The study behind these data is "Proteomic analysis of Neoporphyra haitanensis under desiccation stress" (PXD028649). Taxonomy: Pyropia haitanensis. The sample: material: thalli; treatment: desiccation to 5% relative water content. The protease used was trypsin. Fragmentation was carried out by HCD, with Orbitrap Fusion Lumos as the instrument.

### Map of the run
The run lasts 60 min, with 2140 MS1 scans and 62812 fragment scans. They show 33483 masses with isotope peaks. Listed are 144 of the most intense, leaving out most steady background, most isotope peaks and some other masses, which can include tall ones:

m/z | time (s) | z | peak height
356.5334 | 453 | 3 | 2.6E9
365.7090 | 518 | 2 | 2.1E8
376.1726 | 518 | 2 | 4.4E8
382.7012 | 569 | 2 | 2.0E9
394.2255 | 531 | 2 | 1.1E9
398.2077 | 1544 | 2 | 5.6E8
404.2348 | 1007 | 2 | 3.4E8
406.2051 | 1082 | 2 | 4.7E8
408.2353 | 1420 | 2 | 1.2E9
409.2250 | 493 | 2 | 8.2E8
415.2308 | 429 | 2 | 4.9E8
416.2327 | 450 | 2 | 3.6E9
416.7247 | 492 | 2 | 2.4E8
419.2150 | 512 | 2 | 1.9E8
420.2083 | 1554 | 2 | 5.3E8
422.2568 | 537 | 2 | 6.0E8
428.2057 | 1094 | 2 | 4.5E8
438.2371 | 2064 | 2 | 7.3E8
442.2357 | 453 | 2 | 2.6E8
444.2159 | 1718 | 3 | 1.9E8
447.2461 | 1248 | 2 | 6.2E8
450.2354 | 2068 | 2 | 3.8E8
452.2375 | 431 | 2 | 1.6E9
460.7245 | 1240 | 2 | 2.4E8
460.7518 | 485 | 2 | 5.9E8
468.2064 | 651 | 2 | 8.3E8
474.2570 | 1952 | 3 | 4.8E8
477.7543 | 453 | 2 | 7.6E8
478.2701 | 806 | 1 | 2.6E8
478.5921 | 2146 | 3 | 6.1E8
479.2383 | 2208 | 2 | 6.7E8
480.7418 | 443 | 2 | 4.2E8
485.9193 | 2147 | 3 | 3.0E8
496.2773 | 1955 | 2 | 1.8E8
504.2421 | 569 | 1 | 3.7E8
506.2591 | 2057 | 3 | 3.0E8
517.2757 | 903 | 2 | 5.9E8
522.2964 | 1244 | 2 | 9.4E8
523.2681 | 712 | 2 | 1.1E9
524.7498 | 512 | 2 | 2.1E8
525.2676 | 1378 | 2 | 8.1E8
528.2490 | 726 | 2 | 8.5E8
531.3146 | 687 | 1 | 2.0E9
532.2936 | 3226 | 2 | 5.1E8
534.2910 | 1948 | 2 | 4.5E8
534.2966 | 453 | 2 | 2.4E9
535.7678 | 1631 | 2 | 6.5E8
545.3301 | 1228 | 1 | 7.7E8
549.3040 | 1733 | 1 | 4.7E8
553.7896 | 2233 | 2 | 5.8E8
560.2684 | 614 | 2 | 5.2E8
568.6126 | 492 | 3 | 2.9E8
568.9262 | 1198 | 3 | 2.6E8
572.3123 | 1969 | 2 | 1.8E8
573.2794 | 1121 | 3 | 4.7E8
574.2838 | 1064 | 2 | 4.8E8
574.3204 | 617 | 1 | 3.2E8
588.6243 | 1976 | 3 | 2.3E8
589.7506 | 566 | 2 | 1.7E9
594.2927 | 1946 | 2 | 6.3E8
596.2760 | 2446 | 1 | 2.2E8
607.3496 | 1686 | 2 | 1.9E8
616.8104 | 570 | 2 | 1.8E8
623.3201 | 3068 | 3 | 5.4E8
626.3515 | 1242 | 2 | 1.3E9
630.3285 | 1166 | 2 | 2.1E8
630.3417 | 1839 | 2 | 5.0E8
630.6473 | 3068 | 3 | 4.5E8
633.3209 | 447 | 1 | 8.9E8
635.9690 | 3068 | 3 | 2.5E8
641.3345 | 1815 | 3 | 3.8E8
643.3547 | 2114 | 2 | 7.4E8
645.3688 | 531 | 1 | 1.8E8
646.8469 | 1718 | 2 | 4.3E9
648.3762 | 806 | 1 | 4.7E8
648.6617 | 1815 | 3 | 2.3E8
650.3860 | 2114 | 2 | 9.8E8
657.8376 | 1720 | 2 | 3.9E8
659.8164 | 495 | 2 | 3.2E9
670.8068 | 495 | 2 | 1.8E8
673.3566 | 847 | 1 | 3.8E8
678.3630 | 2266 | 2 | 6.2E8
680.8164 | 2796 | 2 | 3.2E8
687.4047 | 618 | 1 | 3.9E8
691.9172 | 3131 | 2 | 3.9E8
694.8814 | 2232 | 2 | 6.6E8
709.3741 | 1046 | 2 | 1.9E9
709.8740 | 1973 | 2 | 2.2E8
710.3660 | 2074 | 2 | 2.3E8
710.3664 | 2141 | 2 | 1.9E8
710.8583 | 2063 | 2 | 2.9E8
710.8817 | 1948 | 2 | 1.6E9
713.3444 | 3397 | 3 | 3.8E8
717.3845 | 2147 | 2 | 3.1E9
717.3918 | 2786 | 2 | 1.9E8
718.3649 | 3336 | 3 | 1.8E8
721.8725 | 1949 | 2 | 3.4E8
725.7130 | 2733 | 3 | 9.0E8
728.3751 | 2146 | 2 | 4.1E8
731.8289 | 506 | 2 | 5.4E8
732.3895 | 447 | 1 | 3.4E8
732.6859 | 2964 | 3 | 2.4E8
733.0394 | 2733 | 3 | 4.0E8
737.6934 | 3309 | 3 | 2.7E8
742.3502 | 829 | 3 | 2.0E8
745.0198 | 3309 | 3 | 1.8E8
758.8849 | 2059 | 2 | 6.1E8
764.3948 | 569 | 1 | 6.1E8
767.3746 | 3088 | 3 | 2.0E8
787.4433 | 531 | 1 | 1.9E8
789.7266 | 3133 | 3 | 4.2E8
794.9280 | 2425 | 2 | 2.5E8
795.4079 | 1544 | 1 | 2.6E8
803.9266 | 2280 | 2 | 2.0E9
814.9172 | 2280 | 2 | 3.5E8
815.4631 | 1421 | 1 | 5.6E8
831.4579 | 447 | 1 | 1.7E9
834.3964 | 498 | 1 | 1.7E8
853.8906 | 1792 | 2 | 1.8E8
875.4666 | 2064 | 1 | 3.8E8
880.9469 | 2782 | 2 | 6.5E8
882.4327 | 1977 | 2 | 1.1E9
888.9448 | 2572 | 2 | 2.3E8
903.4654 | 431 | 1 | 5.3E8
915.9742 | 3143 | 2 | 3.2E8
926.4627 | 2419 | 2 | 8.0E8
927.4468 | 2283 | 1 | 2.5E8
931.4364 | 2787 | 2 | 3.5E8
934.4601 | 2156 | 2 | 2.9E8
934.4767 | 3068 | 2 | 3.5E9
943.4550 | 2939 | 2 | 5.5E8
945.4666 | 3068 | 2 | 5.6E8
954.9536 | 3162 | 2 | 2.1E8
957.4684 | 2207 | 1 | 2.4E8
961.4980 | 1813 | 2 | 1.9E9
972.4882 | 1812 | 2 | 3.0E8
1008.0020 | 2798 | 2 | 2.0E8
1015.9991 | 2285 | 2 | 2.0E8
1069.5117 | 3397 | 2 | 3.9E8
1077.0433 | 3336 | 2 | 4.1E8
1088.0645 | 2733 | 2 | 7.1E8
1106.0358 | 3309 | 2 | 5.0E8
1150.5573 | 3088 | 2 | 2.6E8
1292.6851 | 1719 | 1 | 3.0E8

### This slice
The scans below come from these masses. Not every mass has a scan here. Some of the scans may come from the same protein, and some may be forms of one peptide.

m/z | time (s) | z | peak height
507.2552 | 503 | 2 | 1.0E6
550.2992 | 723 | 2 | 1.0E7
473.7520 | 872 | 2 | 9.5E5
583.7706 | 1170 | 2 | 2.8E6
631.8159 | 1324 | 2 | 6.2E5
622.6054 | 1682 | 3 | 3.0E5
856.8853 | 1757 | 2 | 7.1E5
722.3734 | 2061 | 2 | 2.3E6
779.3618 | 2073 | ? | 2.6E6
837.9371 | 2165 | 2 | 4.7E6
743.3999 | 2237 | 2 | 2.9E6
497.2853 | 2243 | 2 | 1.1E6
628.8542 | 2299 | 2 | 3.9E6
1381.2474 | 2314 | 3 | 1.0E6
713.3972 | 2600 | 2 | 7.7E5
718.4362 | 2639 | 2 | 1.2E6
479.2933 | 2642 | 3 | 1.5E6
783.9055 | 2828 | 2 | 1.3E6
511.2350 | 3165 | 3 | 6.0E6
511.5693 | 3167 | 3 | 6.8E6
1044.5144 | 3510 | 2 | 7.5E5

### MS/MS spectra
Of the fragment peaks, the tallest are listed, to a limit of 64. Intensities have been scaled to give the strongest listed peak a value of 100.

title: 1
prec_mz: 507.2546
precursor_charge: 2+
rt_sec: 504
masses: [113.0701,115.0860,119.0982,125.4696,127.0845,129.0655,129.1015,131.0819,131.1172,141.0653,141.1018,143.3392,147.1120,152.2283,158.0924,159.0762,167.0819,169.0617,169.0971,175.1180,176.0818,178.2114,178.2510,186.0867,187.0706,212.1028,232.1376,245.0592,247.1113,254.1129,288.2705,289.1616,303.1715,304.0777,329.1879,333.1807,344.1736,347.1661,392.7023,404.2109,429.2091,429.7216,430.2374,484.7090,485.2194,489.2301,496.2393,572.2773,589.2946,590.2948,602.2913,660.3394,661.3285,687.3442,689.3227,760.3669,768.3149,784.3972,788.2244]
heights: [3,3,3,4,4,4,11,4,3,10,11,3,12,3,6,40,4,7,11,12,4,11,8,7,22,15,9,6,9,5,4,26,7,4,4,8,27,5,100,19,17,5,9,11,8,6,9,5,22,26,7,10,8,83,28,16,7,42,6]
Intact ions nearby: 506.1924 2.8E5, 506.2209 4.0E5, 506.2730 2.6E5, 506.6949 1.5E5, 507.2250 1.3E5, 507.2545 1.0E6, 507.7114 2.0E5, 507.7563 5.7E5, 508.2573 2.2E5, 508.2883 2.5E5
Candidates, best first:
* VGPASGDTPGR - fairly confident
Annotation: 175.1180 is y1, 232.1376 is y2, 329.1879 is y3, 430.2374 is y4, 602.2913 is y6, 689.3227 is y7, 760.3669 is y8, 429.2091 is y9^2, 158.0924 is y1-NH3, 129.1015 is a2

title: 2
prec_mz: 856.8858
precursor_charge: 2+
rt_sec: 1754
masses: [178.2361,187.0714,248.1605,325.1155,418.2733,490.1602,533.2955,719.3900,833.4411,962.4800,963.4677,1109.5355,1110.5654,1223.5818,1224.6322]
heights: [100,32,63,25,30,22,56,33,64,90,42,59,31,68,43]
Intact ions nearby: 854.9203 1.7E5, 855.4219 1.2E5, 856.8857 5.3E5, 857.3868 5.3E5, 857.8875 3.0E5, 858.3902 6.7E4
Candidates, best first:
* ADSSENFENSVDAVTK - confident
Annotation: 248.1605 is y2, 418.2733 is y4, 533.2955 is y5, 719.3900 is y7, 833.4411 is y8, 962.4800 is y9, 1109.5355 is y10, 1223.5818 is y11, 187.0714 is b2

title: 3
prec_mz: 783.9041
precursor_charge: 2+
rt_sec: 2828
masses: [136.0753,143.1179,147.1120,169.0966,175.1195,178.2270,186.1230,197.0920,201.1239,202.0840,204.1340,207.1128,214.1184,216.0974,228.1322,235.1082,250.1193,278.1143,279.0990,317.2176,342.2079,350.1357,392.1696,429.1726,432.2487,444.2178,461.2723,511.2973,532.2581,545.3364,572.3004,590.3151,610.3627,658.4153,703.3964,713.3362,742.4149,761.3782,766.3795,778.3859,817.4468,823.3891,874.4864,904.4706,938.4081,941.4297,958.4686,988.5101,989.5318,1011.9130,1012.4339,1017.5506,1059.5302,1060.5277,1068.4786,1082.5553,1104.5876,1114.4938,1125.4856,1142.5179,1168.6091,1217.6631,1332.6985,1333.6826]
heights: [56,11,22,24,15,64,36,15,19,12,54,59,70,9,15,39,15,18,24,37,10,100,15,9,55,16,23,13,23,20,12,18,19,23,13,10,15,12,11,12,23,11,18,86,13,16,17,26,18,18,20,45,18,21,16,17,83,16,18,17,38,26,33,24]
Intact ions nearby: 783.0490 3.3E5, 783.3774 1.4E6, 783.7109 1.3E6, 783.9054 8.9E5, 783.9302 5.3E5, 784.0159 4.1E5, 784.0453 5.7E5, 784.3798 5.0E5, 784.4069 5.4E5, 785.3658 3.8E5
Candidates, best first:
* AYDLSLSNLESQVK - confident
Annotation: 147.1120 is y1, 461.2723 is y4, 590.3151 is y5, 703.3964 is y6, 817.4468 is y7, 904.4706 is y8, 1017.5506 is y9, 1104.5876 is y10, 1217.6631 is y11, 1332.6985 is y12, 235.1082 is b2, 350.1357 is b3, 572.3004 is y5-H2O, 207.1128 is a2, 136.0753 is immonium Y

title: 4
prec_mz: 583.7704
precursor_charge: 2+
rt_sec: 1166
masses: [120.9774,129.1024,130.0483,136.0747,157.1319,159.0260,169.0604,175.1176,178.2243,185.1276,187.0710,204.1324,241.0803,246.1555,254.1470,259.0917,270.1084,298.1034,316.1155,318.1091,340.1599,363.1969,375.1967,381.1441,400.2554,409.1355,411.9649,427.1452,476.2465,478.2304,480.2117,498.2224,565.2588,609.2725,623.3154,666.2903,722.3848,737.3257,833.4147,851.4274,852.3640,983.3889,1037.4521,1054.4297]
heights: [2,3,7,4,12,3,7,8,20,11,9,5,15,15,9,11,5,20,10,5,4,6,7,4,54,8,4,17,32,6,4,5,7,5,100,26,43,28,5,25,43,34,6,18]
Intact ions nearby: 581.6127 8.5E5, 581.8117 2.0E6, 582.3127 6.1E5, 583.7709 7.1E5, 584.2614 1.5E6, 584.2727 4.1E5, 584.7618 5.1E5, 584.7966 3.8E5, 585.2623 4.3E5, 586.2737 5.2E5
Candidates, best first:
* EGEEVFTEAR - confident
Annotation: 175.1176 is y1, 246.1555 is y2, 375.1967 is y3, 476.2465 is y4, 623.3154 is y5, 722.3848 is y6, 851.4274 is y7, 187.0710 is b2, 316.1155 is b3, 833.4147 is y7-H2O, 169.0604 is b2-H2O, 298.1034 is b3-H2O, 427.1452 is b4-H2O, 241.0803 is EE-H2O internal, 259.0917 is EE internal

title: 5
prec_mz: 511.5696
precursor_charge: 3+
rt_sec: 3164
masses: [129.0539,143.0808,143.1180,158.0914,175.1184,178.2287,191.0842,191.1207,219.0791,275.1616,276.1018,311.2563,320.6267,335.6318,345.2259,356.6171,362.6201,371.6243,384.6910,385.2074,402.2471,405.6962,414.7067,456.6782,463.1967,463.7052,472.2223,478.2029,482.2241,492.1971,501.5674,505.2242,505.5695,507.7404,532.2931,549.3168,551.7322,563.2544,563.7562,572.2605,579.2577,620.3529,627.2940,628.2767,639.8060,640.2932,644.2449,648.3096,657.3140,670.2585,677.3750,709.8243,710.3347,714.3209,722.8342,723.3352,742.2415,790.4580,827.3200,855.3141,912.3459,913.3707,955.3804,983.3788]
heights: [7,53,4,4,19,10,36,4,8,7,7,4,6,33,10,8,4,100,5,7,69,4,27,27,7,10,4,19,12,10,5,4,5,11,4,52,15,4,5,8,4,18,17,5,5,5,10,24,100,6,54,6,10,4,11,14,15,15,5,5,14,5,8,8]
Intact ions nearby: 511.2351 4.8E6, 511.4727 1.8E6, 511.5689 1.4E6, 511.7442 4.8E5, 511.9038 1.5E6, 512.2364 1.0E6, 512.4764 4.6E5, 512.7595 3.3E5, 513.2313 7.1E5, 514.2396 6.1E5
Candidates, best first: not identified

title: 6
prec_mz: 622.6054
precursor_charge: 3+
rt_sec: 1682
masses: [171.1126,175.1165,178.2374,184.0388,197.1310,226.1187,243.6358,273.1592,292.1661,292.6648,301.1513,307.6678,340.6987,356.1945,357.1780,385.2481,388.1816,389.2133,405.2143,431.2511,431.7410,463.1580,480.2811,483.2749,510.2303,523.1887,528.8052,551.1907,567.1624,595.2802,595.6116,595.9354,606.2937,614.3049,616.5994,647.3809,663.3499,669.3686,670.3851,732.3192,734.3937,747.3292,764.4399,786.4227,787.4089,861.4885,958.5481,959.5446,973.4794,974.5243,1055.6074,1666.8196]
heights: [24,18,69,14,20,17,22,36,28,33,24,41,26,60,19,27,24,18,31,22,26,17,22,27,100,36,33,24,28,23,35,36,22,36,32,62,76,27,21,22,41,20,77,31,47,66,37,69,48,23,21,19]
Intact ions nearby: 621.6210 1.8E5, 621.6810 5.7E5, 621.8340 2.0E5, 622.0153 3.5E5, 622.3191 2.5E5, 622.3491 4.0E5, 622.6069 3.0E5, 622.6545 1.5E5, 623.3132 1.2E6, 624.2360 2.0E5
Candidates, best first: unassigned

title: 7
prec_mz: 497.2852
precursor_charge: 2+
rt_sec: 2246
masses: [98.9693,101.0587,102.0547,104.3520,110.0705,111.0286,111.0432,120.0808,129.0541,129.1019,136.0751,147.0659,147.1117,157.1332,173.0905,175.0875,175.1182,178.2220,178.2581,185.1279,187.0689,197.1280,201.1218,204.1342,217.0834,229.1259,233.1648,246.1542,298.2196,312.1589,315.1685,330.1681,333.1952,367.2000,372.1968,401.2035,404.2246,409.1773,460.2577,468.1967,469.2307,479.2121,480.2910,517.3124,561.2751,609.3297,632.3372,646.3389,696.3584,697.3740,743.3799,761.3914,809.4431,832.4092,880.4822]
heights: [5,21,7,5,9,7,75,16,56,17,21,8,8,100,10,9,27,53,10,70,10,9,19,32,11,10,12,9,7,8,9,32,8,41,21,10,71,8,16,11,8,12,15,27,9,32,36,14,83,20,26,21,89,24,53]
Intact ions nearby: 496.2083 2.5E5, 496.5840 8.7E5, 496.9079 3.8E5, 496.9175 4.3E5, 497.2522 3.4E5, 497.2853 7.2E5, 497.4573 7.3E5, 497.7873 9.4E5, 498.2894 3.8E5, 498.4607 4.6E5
Candidates, best first:
* LALSELYGK - confident
Annotation: 147.1117 is y1, 204.1342 is y2, 367.2000 is y3, 480.2910 is y4, 609.3297 is y5, 696.3584 is y6, 809.4431 is y7, 880.4822 is y8, 185.1279 is b2, 129.1019 is y1-H2O, 157.1332 is a2, 217.0834 is SE internal, 312.1589 is LSE-H2O internal, 330.1681 is LSE internal, 401.2035 is ALSE internal, 102.0547 is immonium E, 136.0751 is immonium Y

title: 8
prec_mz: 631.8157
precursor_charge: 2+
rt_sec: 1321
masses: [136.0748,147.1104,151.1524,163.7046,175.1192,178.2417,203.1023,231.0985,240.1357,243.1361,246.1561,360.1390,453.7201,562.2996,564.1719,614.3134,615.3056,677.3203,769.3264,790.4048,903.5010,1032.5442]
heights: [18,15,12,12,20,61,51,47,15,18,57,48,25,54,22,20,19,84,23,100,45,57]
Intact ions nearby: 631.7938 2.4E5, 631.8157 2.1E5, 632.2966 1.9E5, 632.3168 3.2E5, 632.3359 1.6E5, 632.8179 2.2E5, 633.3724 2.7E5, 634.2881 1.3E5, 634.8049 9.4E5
Candidates, best first:
* TEELLDATTNR - confident
Annotation: 175.1192 is y1, 562.2996 is y5, 677.3203 is y6, 790.4048 is y7, 903.5010 is y8, 1032.5442 is y9, 231.0985 is b2, 360.1390 is b3, 203.1023 is a2, 243.1361 is EL internal

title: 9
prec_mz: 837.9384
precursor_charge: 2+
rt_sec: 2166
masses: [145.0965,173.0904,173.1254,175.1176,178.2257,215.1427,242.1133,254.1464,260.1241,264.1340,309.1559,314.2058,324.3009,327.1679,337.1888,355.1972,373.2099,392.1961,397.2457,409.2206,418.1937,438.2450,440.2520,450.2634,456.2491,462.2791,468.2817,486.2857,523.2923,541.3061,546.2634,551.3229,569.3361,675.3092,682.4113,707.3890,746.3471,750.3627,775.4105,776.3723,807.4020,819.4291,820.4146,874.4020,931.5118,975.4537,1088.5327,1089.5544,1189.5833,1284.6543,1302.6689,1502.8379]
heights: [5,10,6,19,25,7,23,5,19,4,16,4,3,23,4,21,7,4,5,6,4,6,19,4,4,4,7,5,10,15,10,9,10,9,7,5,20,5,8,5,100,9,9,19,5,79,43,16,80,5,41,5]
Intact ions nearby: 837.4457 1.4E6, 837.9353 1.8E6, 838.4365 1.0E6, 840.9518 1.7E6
Candidates, best first:
* TASILTITQAEQQDR - confident
Annotation: 175.1176 is y1, 546.2634 is y4, 675.3092 is y5, 746.3471 is y6, 874.4020 is y7, 975.4537 is y8, 1088.5327 is y9, 1189.5833 is y10, 1302.6689 is y11, 173.0904 is b2, 260.1241 is b3, 373.2099 is b4, 486.2857 is b5, 1284.6543 is y11-H2O, 242.1133 is b3-H2O, 355.1972 is b4-H2O, 468.2817 is b5-H2O, 569.3361 is b6-H2O, 682.4113 is b7-H2O, 145.0965 is a2, 314.2058 is SIL internal

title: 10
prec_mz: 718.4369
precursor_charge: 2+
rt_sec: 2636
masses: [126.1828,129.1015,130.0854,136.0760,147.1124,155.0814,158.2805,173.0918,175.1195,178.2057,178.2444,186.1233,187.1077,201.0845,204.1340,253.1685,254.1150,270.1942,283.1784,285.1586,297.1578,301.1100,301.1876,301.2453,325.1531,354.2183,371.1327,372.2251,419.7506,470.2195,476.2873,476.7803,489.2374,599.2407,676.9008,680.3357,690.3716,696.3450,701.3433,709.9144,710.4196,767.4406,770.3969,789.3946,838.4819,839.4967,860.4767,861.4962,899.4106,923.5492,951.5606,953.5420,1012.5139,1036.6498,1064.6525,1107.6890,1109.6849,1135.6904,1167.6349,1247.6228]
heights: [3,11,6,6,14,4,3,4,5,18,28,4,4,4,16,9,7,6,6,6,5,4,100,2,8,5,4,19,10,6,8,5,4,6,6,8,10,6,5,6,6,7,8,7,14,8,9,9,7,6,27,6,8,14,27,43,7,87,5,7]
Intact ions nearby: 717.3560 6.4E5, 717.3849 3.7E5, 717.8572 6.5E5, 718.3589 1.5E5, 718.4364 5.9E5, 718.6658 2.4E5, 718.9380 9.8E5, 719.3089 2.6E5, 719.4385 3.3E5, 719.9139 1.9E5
Candidates, best first:
* LRPGTLEALLAPGK - confident
Annotation: 147.1124 is y1, 204.1340 is y2, 301.1876 is y3, 372.2251 is y4, 270.1942 is b2, 767.4406 is b7, 838.4819 is b8, 419.7506 is b8^2, 951.5606 is b9, 476.2873 is b9^2, 1064.6525 is b10, 1135.6904 is b11, 129.1015 is y1-H2O, 130.0854 is y1-NH3, 186.1233 is y2-H2O, 187.1077 is y2-NH3, 283.1784 is y3-H2O, 253.1685 is b2-NH3, 1036.6498 is a10, 1107.6890 is a11, 709.9144 is parent-NH3^2, 155.0814 is PG internal, 710.4196 is parent-NH3^2 M+1

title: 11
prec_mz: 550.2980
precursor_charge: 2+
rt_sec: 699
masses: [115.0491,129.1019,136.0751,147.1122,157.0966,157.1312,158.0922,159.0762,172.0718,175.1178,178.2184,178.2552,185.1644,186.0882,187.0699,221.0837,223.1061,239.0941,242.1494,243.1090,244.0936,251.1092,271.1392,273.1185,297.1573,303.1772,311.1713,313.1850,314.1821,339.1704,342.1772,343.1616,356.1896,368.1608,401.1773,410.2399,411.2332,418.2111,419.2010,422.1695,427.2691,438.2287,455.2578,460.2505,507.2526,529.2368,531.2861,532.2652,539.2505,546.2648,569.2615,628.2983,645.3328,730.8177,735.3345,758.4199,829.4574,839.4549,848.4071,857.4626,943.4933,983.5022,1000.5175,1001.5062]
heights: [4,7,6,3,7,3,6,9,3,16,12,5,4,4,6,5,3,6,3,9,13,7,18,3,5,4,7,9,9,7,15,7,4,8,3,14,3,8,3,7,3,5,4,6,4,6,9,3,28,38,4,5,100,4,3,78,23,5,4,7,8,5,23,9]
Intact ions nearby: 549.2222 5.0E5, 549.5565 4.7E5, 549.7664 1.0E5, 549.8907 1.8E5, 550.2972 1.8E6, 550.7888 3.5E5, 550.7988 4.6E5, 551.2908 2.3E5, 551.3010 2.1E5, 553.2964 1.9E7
Candidates, best first:
* VGNALVEQNR - fairly confident
Annotation: 175.1178 is y1, 546.2648 is y4, 645.3328 is y5, 758.4199 is y6, 829.4574 is y7, 943.4933 is y8, 1000.5175 is y9, 157.0966 is b2, 271.1392 is b3, 342.1772 is b4, 455.2578 is b5, 158.0922 is y1-NH3, 529.2368 is y4-NH3, 628.2983 is y5-NH3, 983.5022 is y9-NH3, 438.2287 is b5-NH3, 129.1019 is a2, 314.1821 is a4, 427.2691 is a5, 172.0718 is GN internal, 186.0882 is NA internal, 243.1090 is QN internal

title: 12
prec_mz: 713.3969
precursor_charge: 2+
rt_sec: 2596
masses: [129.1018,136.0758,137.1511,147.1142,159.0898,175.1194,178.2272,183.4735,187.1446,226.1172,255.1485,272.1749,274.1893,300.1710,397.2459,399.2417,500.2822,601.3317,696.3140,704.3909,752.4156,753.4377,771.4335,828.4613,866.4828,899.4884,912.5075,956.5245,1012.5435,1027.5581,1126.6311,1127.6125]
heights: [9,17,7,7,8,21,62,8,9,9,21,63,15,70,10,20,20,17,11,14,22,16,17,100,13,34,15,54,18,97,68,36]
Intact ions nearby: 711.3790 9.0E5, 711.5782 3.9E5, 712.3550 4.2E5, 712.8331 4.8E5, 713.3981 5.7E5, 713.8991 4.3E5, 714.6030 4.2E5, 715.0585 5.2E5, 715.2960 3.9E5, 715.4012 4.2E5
Candidates, best first:
* WLVAQGGLTPEVR - confident
Annotation: 175.1194 is y1, 274.1893 is y2, 500.2822 is y4, 601.3317 is y5, 771.4335 is y7, 828.4613 is y8, 956.5245 is y9, 1027.5581 is y10, 1126.6311 is y11, 300.1710 is b2, 399.2417 is b3, 753.4377 is y7-H2O, 272.1749 is a2, 704.3909 is parent-H2O^2, 159.0898 is immonium W

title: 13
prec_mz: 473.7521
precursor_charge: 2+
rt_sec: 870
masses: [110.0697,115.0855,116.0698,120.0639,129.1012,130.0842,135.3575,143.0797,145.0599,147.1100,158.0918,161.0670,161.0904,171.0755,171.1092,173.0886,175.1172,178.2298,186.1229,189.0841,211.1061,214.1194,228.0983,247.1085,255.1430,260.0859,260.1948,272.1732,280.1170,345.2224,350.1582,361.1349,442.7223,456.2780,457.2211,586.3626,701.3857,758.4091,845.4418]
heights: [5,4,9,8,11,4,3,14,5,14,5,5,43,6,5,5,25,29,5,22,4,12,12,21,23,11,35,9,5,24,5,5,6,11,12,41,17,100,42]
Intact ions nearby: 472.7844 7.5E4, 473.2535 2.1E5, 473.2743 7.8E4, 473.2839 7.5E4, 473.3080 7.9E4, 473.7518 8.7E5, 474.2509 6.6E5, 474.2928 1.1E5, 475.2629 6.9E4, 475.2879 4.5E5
Candidates, best first:
* TSGDLQGLR - confident
Annotation: 175.1172 is y1, 345.2224 is y3, 586.3626 is y5, 701.3857 is y6, 758.4091 is y7, 845.4418 is y8, 189.0841 is b2, 361.1349 is b4, 158.0918 is y1-NH3, 171.0755 is b2-H2O, 228.0983 is b3-H2O, 161.0904 is a2, 145.0599 is SG internal, 260.0859 is SGD internal

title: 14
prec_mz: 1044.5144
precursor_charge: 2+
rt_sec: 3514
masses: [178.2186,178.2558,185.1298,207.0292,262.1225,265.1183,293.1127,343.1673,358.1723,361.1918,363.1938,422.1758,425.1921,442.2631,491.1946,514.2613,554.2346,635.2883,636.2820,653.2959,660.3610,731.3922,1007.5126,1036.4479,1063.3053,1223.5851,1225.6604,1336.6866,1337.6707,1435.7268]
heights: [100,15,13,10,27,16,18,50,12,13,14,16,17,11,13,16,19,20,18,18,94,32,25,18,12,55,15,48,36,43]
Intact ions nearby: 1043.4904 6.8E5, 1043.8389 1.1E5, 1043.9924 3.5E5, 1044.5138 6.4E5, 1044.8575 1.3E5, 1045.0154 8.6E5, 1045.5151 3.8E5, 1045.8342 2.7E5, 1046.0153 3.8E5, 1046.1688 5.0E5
Candidates, best first:
* EYFNVVISEFEAPSLTDK - confident
Annotation: 363.1938 is y3, 660.3610 is y6, 731.3922 is y7, 1007.5126 is y9, 1223.5851 is y11, 1336.6866 is y12, 1435.7268 is y13, 293.1127 is b2, 554.2346 is b4, 653.2959 is b5, 422.1758 is b3-H2O, 635.2883 is b5-H2O, 636.2820 is b5-NH3, 265.1183 is a2, 262.1225 is FN internal, 361.1918 is FNV internal

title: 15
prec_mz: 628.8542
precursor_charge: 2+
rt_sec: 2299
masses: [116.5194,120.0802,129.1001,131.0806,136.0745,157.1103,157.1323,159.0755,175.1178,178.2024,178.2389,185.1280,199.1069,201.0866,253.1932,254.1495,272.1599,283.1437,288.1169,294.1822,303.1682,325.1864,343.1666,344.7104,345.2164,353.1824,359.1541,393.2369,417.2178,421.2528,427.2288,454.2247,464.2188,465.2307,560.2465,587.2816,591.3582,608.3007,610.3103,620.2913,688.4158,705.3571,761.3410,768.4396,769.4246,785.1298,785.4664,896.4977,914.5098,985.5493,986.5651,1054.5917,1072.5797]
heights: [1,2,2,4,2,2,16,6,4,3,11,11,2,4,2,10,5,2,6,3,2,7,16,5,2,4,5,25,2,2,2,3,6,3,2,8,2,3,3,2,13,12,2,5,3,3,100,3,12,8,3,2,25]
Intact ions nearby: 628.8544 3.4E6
Candidates, best first:
* ALSAEPPAVVFR - confident
Annotation: 175.1178 is y1, 421.2528 is y3, 591.3582 is y5, 688.4158 is y6, 344.7104 is y6^2, 785.4664 is y7, 393.2369 is y7^2, 914.5098 is y8, 985.5493 is y9, 1072.5797 is y10, 185.1280 is b2, 272.1599 is b3, 768.4396 is y7-NH3, 896.4977 is y8-H2O, 254.1495 is b3-H2O, 325.1864 is b4-H2O, 454.2247 is b5-H2O, 157.1323 is a2, 131.0806 is SA-CO internal, 159.0755 is SA internal, 201.0866 is AE internal, 288.1169 is SAE internal, 120.0802 is immonium F

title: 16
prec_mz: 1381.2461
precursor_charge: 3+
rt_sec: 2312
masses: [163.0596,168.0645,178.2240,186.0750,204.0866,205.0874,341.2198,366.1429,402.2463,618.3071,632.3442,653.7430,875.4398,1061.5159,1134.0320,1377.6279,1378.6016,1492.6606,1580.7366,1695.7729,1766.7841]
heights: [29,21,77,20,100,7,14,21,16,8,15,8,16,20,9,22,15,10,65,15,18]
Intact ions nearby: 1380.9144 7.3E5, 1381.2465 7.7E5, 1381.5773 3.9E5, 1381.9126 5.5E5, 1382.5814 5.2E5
Candidates, best first: no confident match

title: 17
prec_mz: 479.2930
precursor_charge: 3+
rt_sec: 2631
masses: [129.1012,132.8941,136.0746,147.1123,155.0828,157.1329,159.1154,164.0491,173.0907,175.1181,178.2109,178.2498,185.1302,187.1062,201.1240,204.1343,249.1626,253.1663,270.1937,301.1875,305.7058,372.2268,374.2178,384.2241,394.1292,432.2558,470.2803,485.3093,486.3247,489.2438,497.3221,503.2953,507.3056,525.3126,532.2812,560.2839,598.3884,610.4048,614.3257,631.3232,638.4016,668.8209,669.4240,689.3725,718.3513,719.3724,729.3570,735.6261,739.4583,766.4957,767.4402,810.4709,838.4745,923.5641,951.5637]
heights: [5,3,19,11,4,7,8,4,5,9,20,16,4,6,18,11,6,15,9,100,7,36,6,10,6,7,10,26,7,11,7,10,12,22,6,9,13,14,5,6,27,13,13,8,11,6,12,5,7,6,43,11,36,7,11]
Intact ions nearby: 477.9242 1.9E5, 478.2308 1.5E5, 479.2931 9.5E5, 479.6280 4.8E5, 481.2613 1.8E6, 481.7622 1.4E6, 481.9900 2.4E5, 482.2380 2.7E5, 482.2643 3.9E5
Same neutral mass as scan 10, in a different charge state and at about the same time. Recurring here: scan 10's b2, b7, b8, b9, y1, y2, y3 and y4.
Candidates, best first:
* LRPGTLEALLAPGK - confident
Annotation: 147.1123 is y1, 204.1343 is y2, 301.1875 is y3, 372.2268 is y4, 485.3093 is y5, 598.3884 is y6, 669.4240 is y7, 270.1937 is b2, 525.3126 is b5, 638.4016 is b6, 767.4402 is b7, 384.2241 is b7^2, 838.4745 is b8, 951.5637 is b9, 129.1012 is y1-H2O, 187.1062 is y2-NH3, 253.1663 is b2-NH3, 175.1181 is b3-H2O^2, 507.3056 is b5-H2O, 497.3221 is a5, 610.4048 is a6, 923.5641 is a9, 155.0828 is PG internal, 157.1329 is AL-CO internal, 185.1302 is AL internal

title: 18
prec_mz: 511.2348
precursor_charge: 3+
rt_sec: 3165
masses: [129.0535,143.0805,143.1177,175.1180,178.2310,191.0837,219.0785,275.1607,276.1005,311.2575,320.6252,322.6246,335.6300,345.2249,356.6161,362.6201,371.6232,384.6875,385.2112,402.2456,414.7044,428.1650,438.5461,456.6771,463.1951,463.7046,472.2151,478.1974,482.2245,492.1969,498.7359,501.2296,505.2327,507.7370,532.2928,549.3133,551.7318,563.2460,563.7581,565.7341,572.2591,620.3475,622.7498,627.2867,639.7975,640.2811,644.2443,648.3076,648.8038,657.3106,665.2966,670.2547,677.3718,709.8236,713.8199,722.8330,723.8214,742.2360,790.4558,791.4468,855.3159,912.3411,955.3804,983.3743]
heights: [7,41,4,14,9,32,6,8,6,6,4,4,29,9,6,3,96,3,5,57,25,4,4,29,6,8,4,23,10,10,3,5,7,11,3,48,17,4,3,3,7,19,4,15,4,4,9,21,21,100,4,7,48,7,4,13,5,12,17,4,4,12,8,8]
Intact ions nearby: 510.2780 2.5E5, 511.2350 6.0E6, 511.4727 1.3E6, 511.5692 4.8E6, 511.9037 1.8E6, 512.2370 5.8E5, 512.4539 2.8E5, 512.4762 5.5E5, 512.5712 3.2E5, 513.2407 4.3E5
Candidates, best first: unassigned

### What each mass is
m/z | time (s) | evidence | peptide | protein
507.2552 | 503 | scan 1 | VGPASGDTPGR | Uncharacterized protein (A0ACC3CFZ5)
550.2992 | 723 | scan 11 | VGNALVEQNR | Uncharacterized protein (A0ACC3BN86)
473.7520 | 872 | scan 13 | TSGDLQGLR | apcE
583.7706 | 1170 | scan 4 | EGEEVFTEAR | Uncharacterized protein (A0ACC3CFZ5)
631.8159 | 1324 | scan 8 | TEELLDATTNR | ycf61
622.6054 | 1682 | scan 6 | unlabelled | -
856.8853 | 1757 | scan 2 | ADSSENFENSVDAVTK | apcE
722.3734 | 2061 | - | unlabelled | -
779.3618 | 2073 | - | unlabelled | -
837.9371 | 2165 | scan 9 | TASILTITQAEQQDR | apcE
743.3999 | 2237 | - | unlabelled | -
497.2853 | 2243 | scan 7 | LALSELYGK | apcE
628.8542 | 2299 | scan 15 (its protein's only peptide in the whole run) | ALSAEPPAVVFR | Uncharacterized protein (A0ACC3BSS7) (rests on one peptide)
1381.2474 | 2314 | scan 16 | unlabelled | -
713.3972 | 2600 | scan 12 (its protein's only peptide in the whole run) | WLVAQGGLTPEVR | Uncharacterized protein (A0ACC3CHD1) (rests on one peptide)
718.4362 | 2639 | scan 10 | LRPGTLEALLAPGK | Uncharacterized protein (A0ACC3BN86)
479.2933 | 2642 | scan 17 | LRPGTLEALLAPGK | Uncharacterized protein (A0ACC3BN86)
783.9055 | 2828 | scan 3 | AYDLSLSNLESQVK | apcE
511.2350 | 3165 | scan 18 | unlabelled | -
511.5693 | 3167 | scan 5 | unlabelled | -
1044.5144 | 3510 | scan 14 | EYFNVVISEFEAPSLTDK | apcE

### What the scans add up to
- Scans 1 and 4: 2 peptides of Uncharacterized protein (I4F81_011502, A0ACC3CFZ5, Pyropia yezoensis). These scans cover residues 250-259 and 350-360 of its 774 residues.
- Scans 2, 3, 7, 9, 13 and 14: 6 peptides of Phycobiliprotein ApcE (apcE, M9PS01, Pyropia haitanensis). These scans cover residues 19-33, 219-236, 241-249, 294-307, 519-534 and 772-780 of its 886 residues.
- Scans 10, 11 and 17: 2 peptides of Uncharacterized protein (I4F81_001984, A0ACC3BN86, Pyropia yezoensis). These scans cover residues 101-114 and 162-171 of its 336 residues.